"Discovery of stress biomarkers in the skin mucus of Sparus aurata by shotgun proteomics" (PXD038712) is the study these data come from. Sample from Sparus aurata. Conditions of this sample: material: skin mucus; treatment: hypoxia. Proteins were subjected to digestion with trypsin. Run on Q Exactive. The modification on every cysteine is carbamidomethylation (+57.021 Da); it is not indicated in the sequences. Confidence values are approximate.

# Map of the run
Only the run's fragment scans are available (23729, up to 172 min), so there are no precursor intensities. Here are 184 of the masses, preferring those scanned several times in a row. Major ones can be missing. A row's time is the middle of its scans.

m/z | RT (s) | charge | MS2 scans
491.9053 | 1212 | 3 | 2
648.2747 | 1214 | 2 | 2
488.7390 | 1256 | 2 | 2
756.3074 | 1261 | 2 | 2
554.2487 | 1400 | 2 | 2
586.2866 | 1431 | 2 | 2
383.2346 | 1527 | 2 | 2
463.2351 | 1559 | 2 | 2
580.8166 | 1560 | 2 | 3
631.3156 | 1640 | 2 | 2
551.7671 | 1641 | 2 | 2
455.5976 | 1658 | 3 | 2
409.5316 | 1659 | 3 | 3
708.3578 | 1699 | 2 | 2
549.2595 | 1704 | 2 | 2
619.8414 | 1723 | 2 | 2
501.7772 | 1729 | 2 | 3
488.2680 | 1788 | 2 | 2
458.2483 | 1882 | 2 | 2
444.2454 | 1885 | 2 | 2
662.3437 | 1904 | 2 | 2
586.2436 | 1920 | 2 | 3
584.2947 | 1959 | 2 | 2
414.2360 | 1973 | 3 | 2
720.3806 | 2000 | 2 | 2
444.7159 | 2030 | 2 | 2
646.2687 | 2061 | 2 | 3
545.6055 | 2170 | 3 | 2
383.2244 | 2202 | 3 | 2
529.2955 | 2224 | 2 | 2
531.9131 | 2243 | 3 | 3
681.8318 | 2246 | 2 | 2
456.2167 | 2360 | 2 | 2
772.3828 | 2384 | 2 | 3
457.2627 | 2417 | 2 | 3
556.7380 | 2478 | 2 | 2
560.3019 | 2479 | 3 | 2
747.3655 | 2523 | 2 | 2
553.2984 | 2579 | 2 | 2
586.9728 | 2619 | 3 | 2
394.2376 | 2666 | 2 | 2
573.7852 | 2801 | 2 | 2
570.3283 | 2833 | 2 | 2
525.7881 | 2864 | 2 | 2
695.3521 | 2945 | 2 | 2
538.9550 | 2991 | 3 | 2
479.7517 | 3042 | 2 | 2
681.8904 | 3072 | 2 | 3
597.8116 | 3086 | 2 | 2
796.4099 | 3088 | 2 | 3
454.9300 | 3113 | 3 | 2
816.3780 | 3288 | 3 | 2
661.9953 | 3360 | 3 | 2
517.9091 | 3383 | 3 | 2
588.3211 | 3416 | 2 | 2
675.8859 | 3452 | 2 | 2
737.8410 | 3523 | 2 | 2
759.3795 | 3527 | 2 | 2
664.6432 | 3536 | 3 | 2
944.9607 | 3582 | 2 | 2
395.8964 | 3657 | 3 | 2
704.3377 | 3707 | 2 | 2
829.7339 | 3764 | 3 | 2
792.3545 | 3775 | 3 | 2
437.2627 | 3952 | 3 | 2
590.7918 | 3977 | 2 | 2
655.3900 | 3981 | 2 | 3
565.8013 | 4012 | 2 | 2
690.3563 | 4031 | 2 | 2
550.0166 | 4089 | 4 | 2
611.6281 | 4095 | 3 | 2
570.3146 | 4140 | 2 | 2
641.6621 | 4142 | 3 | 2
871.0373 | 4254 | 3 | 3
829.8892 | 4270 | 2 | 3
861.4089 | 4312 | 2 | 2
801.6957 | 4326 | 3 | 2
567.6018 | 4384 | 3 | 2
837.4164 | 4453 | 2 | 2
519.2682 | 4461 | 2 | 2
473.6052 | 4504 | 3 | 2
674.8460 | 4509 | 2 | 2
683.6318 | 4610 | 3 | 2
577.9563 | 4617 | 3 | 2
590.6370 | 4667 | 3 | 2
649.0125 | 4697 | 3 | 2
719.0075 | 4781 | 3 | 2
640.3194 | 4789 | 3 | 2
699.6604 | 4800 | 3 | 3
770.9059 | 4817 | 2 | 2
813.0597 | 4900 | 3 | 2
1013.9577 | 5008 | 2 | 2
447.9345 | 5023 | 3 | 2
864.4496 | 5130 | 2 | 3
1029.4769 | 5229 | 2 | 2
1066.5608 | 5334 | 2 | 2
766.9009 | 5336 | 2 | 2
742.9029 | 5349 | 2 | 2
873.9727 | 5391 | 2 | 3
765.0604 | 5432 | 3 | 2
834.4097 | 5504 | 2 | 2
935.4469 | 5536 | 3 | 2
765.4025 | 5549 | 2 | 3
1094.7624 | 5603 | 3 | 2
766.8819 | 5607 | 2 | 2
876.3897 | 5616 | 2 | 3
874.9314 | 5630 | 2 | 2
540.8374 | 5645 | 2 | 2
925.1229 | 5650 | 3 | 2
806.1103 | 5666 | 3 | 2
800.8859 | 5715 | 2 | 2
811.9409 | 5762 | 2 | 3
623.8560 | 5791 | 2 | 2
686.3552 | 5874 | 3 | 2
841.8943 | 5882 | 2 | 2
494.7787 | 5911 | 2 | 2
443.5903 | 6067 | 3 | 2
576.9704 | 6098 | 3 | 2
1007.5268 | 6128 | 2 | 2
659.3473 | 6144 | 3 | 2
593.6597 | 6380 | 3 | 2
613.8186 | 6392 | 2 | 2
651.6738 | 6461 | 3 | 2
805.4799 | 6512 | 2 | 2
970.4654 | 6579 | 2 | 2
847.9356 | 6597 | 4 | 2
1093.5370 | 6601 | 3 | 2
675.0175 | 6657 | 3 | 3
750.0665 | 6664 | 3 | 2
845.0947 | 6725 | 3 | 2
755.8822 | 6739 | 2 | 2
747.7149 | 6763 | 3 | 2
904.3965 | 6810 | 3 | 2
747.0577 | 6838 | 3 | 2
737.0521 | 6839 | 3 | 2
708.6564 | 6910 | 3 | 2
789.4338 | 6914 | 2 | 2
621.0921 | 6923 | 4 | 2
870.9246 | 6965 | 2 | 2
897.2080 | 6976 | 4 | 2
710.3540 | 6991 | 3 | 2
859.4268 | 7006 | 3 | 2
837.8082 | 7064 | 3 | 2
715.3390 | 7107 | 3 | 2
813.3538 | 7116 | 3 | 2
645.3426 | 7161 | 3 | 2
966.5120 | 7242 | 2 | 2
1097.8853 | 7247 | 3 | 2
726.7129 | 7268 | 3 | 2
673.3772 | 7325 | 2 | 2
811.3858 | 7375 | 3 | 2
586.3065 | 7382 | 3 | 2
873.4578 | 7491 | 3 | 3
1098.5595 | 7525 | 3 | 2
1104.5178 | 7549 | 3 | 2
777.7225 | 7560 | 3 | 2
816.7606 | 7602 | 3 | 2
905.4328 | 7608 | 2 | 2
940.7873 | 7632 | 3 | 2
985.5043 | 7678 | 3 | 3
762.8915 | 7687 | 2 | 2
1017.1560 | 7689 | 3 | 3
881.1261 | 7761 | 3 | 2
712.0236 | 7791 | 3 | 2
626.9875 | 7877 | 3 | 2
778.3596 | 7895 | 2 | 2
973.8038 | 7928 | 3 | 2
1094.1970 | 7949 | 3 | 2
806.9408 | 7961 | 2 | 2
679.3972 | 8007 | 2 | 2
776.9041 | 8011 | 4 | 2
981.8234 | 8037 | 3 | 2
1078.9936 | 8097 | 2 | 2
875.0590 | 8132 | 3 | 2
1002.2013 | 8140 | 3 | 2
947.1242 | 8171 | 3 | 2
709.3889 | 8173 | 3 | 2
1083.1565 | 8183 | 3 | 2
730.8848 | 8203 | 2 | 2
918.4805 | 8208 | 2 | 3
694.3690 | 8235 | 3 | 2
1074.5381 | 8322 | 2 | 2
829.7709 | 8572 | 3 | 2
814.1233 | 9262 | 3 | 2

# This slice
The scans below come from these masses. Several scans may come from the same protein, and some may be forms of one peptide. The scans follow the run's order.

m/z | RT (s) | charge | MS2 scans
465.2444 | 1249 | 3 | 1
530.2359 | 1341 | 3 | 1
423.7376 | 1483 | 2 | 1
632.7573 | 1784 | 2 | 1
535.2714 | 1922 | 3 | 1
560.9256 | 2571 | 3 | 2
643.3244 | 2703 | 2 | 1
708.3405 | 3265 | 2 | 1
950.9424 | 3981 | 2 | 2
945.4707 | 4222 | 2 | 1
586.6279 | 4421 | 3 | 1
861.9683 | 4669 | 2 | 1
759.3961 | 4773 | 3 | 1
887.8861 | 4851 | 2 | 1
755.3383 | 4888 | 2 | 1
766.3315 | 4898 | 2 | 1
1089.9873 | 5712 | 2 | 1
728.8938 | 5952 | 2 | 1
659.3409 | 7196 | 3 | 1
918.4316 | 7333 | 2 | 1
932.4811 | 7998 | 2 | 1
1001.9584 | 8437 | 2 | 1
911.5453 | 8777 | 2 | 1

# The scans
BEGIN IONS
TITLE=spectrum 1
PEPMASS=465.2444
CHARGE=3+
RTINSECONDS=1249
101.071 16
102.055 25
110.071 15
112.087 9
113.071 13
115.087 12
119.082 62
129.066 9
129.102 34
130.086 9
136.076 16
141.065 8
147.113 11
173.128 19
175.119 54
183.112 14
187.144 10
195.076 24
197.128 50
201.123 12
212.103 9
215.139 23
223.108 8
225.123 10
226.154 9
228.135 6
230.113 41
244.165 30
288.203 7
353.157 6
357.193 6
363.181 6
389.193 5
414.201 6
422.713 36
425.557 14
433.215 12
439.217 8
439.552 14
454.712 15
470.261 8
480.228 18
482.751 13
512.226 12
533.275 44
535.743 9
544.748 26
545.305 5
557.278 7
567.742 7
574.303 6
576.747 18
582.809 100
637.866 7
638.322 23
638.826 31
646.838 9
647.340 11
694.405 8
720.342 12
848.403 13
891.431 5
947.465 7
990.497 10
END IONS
Peaks accounted for: imm(Q) = 101.07; imm(R-NH3) = 112.09; imm(Y) = 136.08; y1 = 175.12; b2-H2O = 212.10; b2 = 230.11; y6^2 = 433.22; y7^2 = 482.75; y8^2 = 533.28; y4-NH3 = 557.28; y4 = 574.30; y9^2 = 582.81; y10-NH3^2 = 638.32; y10-NH3^2 M+1 = 638.83; y10^2 = 646.84; y10^2 M+1 = 647.34; y5-NH3 = 720.34; y6-NH3 = 848.40; y7-NH3 = 947.47
Best hit: TQVTVQYRQDR
Confidence: very high, 99%
Next best: none

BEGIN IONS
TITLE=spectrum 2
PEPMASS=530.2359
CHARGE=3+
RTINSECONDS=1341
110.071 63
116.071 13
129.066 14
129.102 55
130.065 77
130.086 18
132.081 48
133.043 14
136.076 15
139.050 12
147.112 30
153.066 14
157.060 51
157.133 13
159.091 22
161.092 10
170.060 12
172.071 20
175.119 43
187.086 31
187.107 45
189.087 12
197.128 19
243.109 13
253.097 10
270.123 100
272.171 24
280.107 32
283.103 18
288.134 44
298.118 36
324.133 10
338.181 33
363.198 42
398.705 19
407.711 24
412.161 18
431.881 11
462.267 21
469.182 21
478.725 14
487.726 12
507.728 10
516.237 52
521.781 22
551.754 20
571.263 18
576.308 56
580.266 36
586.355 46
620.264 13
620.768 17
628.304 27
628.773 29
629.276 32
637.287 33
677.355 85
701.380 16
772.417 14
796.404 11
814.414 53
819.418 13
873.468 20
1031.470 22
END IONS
Peaks accounted for: imm(H) = 110.07; GA internal = 129.07; imm(C(cam)) = 133.04; imm(W) = 159.09; ST-CO internal = 161.09; NG internal = 172.07; y1 = 175.12; VS internal = 187.11; ST internal = 189.09; NGA internal = 243.11; a2 = 288.13; b2-H2O = 298.12; y3 = 363.20; y7-H2O^2 = 398.71; y7^2 = 407.71; b3-H2O = 412.16; y4 = 462.27; b4-H2O = 469.18; y8-H2O^2 = 478.73; y8^2 = 487.73; y9-NH3^2 = 507.73; y9^2 = 516.24; y10^2 = 551.75; y11-H2O^2 = 571.26; y5 = 576.31; y11^2 = 580.27; y12-NH3^2 = 628.77; y12-NH3^2 M+1 = 629.28; y12^2 = 637.29; y6 = 677.36; y7-H2O = 796.40; y7 = 814.41; y9 = 1031.47
Best hit: EWNGAGCHTNVSTR
Confidence: very high, 99%
Next best: none

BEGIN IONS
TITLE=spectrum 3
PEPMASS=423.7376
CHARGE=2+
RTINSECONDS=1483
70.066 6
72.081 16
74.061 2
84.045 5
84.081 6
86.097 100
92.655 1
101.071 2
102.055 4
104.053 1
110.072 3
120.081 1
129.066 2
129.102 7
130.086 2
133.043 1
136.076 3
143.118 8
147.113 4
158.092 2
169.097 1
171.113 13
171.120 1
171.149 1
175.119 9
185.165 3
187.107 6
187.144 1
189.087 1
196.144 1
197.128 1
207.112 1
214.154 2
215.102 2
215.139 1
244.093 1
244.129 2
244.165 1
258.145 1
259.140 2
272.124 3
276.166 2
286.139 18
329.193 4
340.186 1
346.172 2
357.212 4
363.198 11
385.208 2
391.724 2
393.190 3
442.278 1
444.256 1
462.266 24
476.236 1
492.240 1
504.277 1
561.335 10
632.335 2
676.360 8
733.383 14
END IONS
Peaks accounted for: imm(V) = 72.08; imm(T) = 74.06; imm(L/I) = 86.10; a2 = 143.12; y1-NH3 = 158.09; VS-H2O internal = 169.10; b2 = 171.11; y1 = 175.12; VS internal = 187.11; ST internal = 189.09; DV internal = 215.10; a3 = 258.15; y2-NH3 = 259.14; GDV internal = 272.12; y2 = 276.17; b3 = 286.14; y3-NH3 = 346.17; a4 = 357.21; y3 = 363.20; b4 = 385.21; y4-H2O = 444.26; y4 = 462.27; y5 = 561.34; y6 = 676.36; y7 = 733.38
Best hit: LGDVVSTR
Confidence: very high, 99%
Next best: none

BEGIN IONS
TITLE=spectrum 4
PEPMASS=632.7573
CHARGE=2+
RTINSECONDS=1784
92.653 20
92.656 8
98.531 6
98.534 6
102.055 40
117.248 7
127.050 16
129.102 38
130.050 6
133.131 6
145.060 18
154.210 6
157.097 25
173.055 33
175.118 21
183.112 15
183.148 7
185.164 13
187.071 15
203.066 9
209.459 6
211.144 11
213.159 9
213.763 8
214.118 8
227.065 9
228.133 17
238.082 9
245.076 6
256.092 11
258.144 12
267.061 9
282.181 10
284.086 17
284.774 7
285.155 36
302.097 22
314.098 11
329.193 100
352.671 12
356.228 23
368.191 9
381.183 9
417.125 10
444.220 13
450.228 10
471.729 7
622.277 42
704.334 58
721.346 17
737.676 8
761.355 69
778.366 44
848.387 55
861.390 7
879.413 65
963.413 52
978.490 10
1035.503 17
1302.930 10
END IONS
Peaks accounted for: imm(E) = 102.06; a2 = 145.06; b2 = 173.06; y1 = 175.12; GE internal = 187.07; DS internal = 203.07; ED-H2O internal = 227.07; ED internal = 245.08; b3-H2O = 284.09; b3 = 302.10; y3 = 329.19; y6^2 = 352.67; y7^2 = 381.18; b4 = 417.13; y4 = 444.22; y6 = 704.33; y7 = 761.36; y8 = 848.39; y9 = 963.41
Best hit: DGEDSGPYDGPR
Confidence: very high, 99%
Next best: none

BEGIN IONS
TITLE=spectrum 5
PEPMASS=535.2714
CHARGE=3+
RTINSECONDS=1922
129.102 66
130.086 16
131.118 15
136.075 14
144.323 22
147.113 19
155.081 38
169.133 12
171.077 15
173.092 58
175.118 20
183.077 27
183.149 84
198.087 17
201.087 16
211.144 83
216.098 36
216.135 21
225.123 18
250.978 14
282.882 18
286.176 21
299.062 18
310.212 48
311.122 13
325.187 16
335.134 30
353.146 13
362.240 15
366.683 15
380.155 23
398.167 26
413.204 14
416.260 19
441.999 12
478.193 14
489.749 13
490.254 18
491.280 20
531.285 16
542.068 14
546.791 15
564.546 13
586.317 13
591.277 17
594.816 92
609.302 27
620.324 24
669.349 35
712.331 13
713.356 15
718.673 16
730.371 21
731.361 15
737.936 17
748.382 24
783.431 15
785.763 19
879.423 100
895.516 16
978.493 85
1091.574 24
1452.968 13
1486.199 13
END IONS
Peaks accounted for: y1-H2O = 129.10; y1-NH3 = 130.09; y1 = 147.11; a2 = 173.09; b2-H2O = 183.08; b2 = 201.09; PLV internal = 310.21; NPL internal = 325.19; y3 = 362.24; b4-H2O = 398.17; y8^2 = 489.75; y4 = 491.28; y10^2 = 594.82; y5 = 620.32; y6-H2O = 730.37; y6-NH3 = 731.36; y6 = 748.38; y7 = 879.42; y8 = 978.49; y9 = 1091.57
Best hit: EATNPLVMQEESKK
Confidence: very high, 99%
Next best: none

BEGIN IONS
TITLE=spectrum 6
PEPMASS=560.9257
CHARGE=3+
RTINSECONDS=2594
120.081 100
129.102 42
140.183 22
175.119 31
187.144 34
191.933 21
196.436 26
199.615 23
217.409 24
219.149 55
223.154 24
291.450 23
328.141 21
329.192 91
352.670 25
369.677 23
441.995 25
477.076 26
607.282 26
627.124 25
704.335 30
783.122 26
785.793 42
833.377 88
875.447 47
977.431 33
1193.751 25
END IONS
Compared with scan 4, the neutral mass is about 416.26 Da heavier. Recurring here: that scan's y1, y3, y6 and y6^2. Shifted by that mass: that scan's b4 to 833.38 (b7 here).
Peaks accounted for: imm(F) = 120.08; y1 = 175.12; y3 = 329.19; y6^2 = 352.67; y5 = 607.28; y6 = 704.34; b7 = 833.38; b9 = 977.43
Best hit: IFRDGEDSGPYDGPR
Confidence: high, 90%
Next best: none

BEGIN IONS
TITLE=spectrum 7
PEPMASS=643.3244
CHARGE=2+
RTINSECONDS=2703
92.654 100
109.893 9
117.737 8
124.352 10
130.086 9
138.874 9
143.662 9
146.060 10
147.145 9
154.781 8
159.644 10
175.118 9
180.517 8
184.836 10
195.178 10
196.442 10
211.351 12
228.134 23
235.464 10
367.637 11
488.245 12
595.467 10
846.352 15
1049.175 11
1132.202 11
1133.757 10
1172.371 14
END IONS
Peaks accounted for: y1 = 175.12; b2 = 228.13; y4 = 488.25; y7 = 846.35
Best hit: LNLVDDQPSER
Confidence: high, 85%
Next best: none

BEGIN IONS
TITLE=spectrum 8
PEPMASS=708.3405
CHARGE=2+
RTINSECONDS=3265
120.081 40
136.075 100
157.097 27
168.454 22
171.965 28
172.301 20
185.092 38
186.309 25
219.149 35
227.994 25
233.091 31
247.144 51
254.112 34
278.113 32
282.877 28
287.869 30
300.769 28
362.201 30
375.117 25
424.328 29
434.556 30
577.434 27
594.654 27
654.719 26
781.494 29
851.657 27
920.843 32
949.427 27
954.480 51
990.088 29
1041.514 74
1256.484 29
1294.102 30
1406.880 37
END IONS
Peaks accounted for: imm(F) = 120.08; imm(Y) = 136.08; b2 = 278.11; y4 = 362.20; y10 = 954.48; y11 = 1041.51
Best hit: YNPSSGTFSISGAK
Confidence: high, 90%
Next best: none

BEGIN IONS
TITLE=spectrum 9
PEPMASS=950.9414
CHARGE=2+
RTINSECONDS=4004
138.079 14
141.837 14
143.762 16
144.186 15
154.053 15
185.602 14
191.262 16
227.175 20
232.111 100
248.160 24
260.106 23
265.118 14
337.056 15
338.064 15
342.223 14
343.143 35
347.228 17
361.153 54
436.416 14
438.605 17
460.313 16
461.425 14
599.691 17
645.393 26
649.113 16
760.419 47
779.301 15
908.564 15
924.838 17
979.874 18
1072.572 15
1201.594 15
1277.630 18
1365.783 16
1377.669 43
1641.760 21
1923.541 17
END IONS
Peaks accounted for: no ion series assigned
Best hit: none found

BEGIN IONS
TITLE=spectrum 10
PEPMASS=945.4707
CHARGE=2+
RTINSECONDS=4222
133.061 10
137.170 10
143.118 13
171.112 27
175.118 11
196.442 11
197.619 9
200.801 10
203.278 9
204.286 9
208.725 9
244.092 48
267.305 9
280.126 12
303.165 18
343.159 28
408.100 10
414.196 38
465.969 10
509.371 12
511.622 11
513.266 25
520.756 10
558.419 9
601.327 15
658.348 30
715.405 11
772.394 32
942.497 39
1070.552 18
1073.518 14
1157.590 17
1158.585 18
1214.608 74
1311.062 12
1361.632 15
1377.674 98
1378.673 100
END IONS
Peaks accounted for: a2 = 143.12; b2 = 171.11; y1 = 175.12; DQ internal = 244.09; VDQ internal = 343.16; b4 = 414.20; b5 = 513.27; y5 = 601.33; y6 = 658.35; y7 = 772.39; y9 = 942.50; y10 = 1070.55; y11 = 1157.59; y11 M+1 = 1158.59; y12 = 1214.61; y13 = 1377.67; y13 M+1 = 1378.67
Best hit: AVDQVYGSQGLNGPESLR
Confidence: very high, 99%
Next best: none

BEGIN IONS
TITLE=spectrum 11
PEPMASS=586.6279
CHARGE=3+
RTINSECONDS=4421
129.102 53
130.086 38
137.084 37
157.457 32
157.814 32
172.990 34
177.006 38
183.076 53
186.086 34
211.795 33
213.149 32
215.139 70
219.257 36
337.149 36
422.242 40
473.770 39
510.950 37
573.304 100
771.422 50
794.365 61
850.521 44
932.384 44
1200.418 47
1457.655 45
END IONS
Peaks accounted for: y1-H2O = 129.10; y1-NH3 = 130.09; b2 = 183.08; b4 = 337.15; y3 = 422.24; y7 = 794.37
Best hit: [Gln->pyro-Glu]-QAGPASVELKDDAAFQK
Confidence: high, 90%
Next best: none

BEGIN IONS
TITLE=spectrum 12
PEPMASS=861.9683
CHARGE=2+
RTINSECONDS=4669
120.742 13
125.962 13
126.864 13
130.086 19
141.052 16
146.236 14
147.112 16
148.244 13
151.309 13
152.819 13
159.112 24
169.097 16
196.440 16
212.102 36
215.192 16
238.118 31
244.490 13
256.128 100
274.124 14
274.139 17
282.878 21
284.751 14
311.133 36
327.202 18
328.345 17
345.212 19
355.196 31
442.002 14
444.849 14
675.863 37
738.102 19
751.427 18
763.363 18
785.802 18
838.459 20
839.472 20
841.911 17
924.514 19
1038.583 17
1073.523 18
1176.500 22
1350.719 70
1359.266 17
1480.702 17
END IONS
Peaks accounted for: y1-NH3 = 130.09; y1 = 147.11; a2 = 159.11; b2-H2O = 169.10; PN internal = 212.10; b3-H2O = 256.13; b3 = 274.14; b4-H2O = 355.20; y12^2 = 675.86; y6 = 751.43; y7 = 838.46; y9 = 1038.58; y12 = 1350.72
Best hit: VSSVPNTSLSYTQVIK
Confidence: high, 90%
Next best: none

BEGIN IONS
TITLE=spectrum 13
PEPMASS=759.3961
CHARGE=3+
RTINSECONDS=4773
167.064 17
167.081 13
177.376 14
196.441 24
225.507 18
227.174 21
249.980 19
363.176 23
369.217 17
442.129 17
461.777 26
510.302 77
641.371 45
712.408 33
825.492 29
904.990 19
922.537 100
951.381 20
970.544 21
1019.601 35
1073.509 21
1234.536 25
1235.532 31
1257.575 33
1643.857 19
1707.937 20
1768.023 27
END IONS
Peaks accounted for: LL internal = 227.17; y8^2 = 461.78; y9^2 = 510.30; y5 = 641.37; y6 = 712.41; y7 = 825.49; y8 = 922.54; y9 = 1019.60; b12 = 1257.58
Best hit: GLLCGEKPSEDAPPLAPQQLR
Confidence: high, 90%
Next best: none

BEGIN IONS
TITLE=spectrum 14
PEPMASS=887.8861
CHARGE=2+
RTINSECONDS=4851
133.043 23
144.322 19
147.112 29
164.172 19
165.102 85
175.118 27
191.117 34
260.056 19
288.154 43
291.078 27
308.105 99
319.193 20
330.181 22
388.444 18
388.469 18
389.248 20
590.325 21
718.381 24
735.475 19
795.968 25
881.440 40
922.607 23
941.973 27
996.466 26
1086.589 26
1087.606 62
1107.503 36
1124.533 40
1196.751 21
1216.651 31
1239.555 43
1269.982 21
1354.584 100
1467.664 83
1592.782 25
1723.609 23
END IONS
Peaks accounted for: imm(C(cam)) = 133.04; y1 = 175.12; b2 = 308.11; y3 = 389.25; y5 = 590.33; y6 = 718.38; y7 = 881.44; y8 = 996.47; y9-NH3 = 1107.50; y9 = 1124.53; y10 = 1239.56; y11 = 1354.58; y12 = 1467.66
Best hit: FCIDDQDYQNSLTR
Confidence: very high, 99%
Next best: none

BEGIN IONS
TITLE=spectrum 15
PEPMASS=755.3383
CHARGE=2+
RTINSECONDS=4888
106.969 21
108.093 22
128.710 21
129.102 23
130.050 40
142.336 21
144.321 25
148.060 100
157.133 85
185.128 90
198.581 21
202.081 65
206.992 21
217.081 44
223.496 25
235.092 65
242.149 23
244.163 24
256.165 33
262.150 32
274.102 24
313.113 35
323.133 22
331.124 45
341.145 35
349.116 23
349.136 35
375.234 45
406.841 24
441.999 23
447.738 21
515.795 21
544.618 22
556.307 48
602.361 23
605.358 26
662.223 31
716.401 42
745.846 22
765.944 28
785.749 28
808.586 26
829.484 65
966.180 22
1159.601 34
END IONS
Peaks accounted for: y1-H2O = 130.05; y1 = 148.06; a2 = 157.13; b2 = 185.13; GGS internal = 202.08; y2-H2O = 217.08; y2 = 235.09; b3 = 256.17; y3-H2O = 274.10; y4-H2O = 331.12; STC internal = 349.12; y4 = 349.14; y7-H2O = 662.22
Best hit: AIASTCLLDSEGGSE
Confidence: high, 90%
Next best: none

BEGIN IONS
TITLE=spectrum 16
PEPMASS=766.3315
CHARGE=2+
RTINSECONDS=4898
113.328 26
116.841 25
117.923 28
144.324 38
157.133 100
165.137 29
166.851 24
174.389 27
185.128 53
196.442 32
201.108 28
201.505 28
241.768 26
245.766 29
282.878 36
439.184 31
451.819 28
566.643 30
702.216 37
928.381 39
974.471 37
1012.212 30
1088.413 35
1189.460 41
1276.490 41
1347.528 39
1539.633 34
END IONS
Peaks accounted for: a2 = 157.13; b2 = 185.13; y7 = 702.22; y9 = 928.38; y10 = 1088.41; y11 = 1189.46; y12 = 1276.49; y13 = 1347.53
Best hit: AIASTCLLDSEGGSE with a sodium ion in place of a proton (+21.982 Da); the site is not settled
Confidence: low, 40%
Next best: none

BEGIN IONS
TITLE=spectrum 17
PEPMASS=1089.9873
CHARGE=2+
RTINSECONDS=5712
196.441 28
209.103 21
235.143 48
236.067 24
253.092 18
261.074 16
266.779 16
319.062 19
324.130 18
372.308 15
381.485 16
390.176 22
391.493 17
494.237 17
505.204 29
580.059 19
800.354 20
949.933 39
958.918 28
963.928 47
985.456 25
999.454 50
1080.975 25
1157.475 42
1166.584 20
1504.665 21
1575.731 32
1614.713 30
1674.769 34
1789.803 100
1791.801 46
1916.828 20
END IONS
Peaks accounted for: HA internal = 209.10; a2 = 235.14; DH internal = 253.09; ADH internal = 324.13; y3 = 390.18; y4 = 505.20; y20^2 = 958.92; b20^2 = 963.93; b21^2 = 999.45; precursor-H2O^2 = 1080.98; b13 = 1157.48; b16 = 1504.67; y16 = 1614.71; b18 = 1674.77; b19 = 1789.80; y20 = 1916.83
Best hit: YVSSGAGGAAAQDSLFVADHAY and a sodium ion in place of a proton (+21.982 Da), position not fixed by the fragments
Confidence: low, 40%
Next best: none

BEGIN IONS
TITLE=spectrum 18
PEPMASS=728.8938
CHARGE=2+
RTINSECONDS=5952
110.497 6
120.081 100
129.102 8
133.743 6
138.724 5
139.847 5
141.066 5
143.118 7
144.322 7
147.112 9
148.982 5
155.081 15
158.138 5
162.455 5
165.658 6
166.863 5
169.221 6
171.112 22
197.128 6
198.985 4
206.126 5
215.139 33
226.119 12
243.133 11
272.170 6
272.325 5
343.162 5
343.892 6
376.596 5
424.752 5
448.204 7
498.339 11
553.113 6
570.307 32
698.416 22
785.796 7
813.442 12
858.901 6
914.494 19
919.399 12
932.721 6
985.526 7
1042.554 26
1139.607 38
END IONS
Peaks accounted for: imm(F) = 120.08; a2 = 143.12; PG internal = 155.08; b2 = 171.11; EL-CO internal = 215.14; PGA internal = 226.12; EL internal = 243.13; y2 = 272.17; y4 = 498.34; y11^2 = 570.31; y6 = 698.42; y7 = 813.44; y8 = 914.49; y9 = 985.53; y10 = 1042.55; y11 = 1139.61
Best hit: VAFPGATDAELLPR
Confidence: very high, 99%
Next best: none

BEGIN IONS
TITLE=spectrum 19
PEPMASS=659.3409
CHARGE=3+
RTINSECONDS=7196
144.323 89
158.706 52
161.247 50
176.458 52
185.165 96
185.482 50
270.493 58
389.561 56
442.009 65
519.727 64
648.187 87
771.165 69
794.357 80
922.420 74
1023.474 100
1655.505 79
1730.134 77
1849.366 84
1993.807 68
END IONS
Peaks accounted for: y6 = 794.36; y7 = 922.42; y8 = 1023.47
Best hit: LAQTLANQLTQMMQTQR
Confidence: low, 60%
Next best: none

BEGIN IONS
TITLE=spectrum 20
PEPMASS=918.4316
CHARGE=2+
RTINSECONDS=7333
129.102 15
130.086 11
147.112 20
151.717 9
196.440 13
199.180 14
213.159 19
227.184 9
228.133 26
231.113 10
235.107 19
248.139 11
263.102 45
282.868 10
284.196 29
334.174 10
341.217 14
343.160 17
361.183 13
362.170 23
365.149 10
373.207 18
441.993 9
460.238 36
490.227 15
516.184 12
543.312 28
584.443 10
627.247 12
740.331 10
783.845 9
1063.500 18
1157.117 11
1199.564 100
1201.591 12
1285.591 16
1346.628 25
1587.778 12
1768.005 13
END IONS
Peaks accounted for: y1-H2O = 129.10; y1-NH3 = 130.09; y1 = 147.11; VQ internal = 228.13; a2 = 235.11; b2 = 263.10; a3 = 334.17; DVQ internal = 343.16; b3 = 362.17; y3 = 373.21; y4 = 460.24; b4 = 490.23; PDNNW internal = 627.25; PDNNWI internal = 740.33; y10 = 1199.56; y11 = 1346.63
Best hit: FDVQFPDNNWISPEK
Confidence: very high, 99%
Next best: none

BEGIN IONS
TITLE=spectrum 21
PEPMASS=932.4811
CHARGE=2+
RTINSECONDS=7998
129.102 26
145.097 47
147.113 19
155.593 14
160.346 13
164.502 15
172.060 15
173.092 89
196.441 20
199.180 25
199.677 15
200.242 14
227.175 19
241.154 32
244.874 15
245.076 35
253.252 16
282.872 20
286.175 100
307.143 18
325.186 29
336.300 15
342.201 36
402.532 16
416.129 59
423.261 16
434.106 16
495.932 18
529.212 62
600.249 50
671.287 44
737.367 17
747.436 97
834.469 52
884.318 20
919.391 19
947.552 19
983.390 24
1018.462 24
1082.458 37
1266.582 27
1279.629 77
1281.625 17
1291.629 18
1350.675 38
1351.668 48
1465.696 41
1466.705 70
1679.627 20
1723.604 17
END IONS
Peaks accounted for: y1-H2O = 129.10; a2 = 145.10; y1 = 147.11; b2 = 173.09; b3 = 286.18; PLN internal = 325.19; LLD internal = 342.20; y3 = 423.26; y6 = 747.44; y7 = 834.47; y8 = 947.55; y11 = 1279.63; y12 = 1350.68; y12 M+1 = 1351.67; y13 = 1465.70; y13 M+1 = 1466.71
Best hit: TALLDAGCDLSPLNYIK
Confidence: very high, 99%
Next best: none

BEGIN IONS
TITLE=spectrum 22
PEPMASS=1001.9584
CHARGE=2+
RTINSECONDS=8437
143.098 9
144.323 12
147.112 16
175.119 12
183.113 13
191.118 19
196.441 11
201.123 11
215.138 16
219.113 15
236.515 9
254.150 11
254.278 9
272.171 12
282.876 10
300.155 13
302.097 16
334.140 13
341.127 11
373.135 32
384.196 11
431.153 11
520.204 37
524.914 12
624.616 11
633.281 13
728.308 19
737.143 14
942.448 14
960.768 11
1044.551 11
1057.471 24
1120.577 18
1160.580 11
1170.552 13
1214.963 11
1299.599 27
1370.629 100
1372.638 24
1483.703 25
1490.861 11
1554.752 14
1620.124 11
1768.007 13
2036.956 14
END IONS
Peaks accounted for: y1 = 147.11; LS-H2O internal = 183.11; a2 = 191.12; LS internal = 201.12; TL internal = 215.14; b2 = 219.11; DAI internal = 300.16; DDA internal = 302.10; b3 = 334.14; b4-H2O = 431.15; b5 = 520.20; b6 = 633.28; y6 = 728.31; y8 = 942.45; y9 = 1057.47; y10 = 1170.55; y11 = 1299.60; y12 = 1370.63; y13 = 1483.70; y14 = 1554.75
Best hit: AFDDAIAELDTLSEDSYK
Confidence: very high, 99%
Next best: none

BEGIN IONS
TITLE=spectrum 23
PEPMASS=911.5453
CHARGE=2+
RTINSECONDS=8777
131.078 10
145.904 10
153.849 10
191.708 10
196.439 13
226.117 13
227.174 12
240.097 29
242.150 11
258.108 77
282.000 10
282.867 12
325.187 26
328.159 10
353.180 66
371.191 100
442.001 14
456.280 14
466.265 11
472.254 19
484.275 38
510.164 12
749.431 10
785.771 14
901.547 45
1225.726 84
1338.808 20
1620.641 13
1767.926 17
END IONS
Peaks accounted for: PQ internal = 226.12; LI internal = 227.17; b2-H2O = 240.10; QL internal = 242.15; b2 = 258.11; PQV internal = 325.19; b3-H2O = 353.18; b3 = 371.19; a4 = 456.28; b4-H2O = 466.27; PLFN internal = 472.25; b4 = 484.28; y8 = 901.55; y11 = 1225.73; y12 = 1338.81
Best hit: EQLIIPQVPLFNILGK
Confidence: high, 90%
Next best: none

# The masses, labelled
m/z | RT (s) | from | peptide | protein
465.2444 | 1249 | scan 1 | TQVTVQYRQDR | MAT2A
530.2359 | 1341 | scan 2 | EWNGAGCHTNVSTR | Glutamine synthetase (A0A671YVC0)
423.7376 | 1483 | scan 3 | LGDVVSTR | H-FABP
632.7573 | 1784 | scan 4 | DGEDSGPYDGPR | PDIA3
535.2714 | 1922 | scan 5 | EATNPLVMQEESKK | PDIA3
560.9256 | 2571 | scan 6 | IFRDGEDSGPYDGPR | PDIA3
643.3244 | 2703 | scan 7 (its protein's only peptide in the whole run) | LNLVDDQPSER | C7orf25 (rests on one peptide)
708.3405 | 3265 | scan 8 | YNPSSGTFSISGAK | GCDH
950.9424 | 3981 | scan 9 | not assigned | -
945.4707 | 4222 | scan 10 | AVDQVYGSQGLNGPESLR | DCTN1
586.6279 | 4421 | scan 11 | [Gln->pyro-Glu]-QAGPASVELKDDAAFQK | PDIA3
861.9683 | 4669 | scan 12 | VSSVPNTSLSYTQVIK | ABRAXAS2
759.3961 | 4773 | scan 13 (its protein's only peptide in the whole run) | GLLCGEKPSEDAPPLAPQQLR | exd3 (rests on one peptide)
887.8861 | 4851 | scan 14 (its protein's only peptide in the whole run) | FCIDDQDYQNSLTR | PIP4K2B (rests on one peptide)
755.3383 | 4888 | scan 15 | AIASTCLLDSEGGSE | Glutamine synthetase (A0A671YVC0)
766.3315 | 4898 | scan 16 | AIASTCLLDSEGGSE + a sodium ion in place of a proton (+21.982 Da) (site open) (only a guess) | Glutamine synthetase (A0A671YVC0), if the peptide is right
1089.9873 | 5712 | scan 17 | YVSSGAGGAAAQDSLFVADHAY + a sodium ion in place of a proton (+21.982 Da) (site open) (only a guess) | ALDOA, if the peptide is right
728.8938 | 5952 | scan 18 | VAFPGATDAELLPR | ArfGAP with dual PH domains 1 (A0A671U8X1)
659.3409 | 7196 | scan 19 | LAQTLANQLTQMMQTQR (uncertain) | ARFIP1, if the peptide is right
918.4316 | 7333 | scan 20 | FDVQFPDNNWISPEK | DNAJA2
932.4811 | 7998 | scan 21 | TALLDAGCDLSPLNYIK | SCFD1
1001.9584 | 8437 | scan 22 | AFDDAIAELDTLSEDSYK | Tyrosine 3-monooxygenase/tryptophan 5-monooxygenase activation protein, beta polypeptide like (A0A671V5M6)
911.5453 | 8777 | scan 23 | EQLIIPQVPLFNILGK | USP39

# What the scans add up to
- Scans 2 and 15: 2 peptides of Glutamine synthetase (LOC115592361, A0A671YVC0). These scans cover residues 246-259 and 354-368 of its 368 residues. Scan 16 may belong here too.
- Scans 4, 5, 6 and 11: 4 peptides of Protein disulfide-isomerase (PDIA3, A0A671XUZ4). These scans cover residues 98-112, 124-140 and 476-489 of its 504 residues.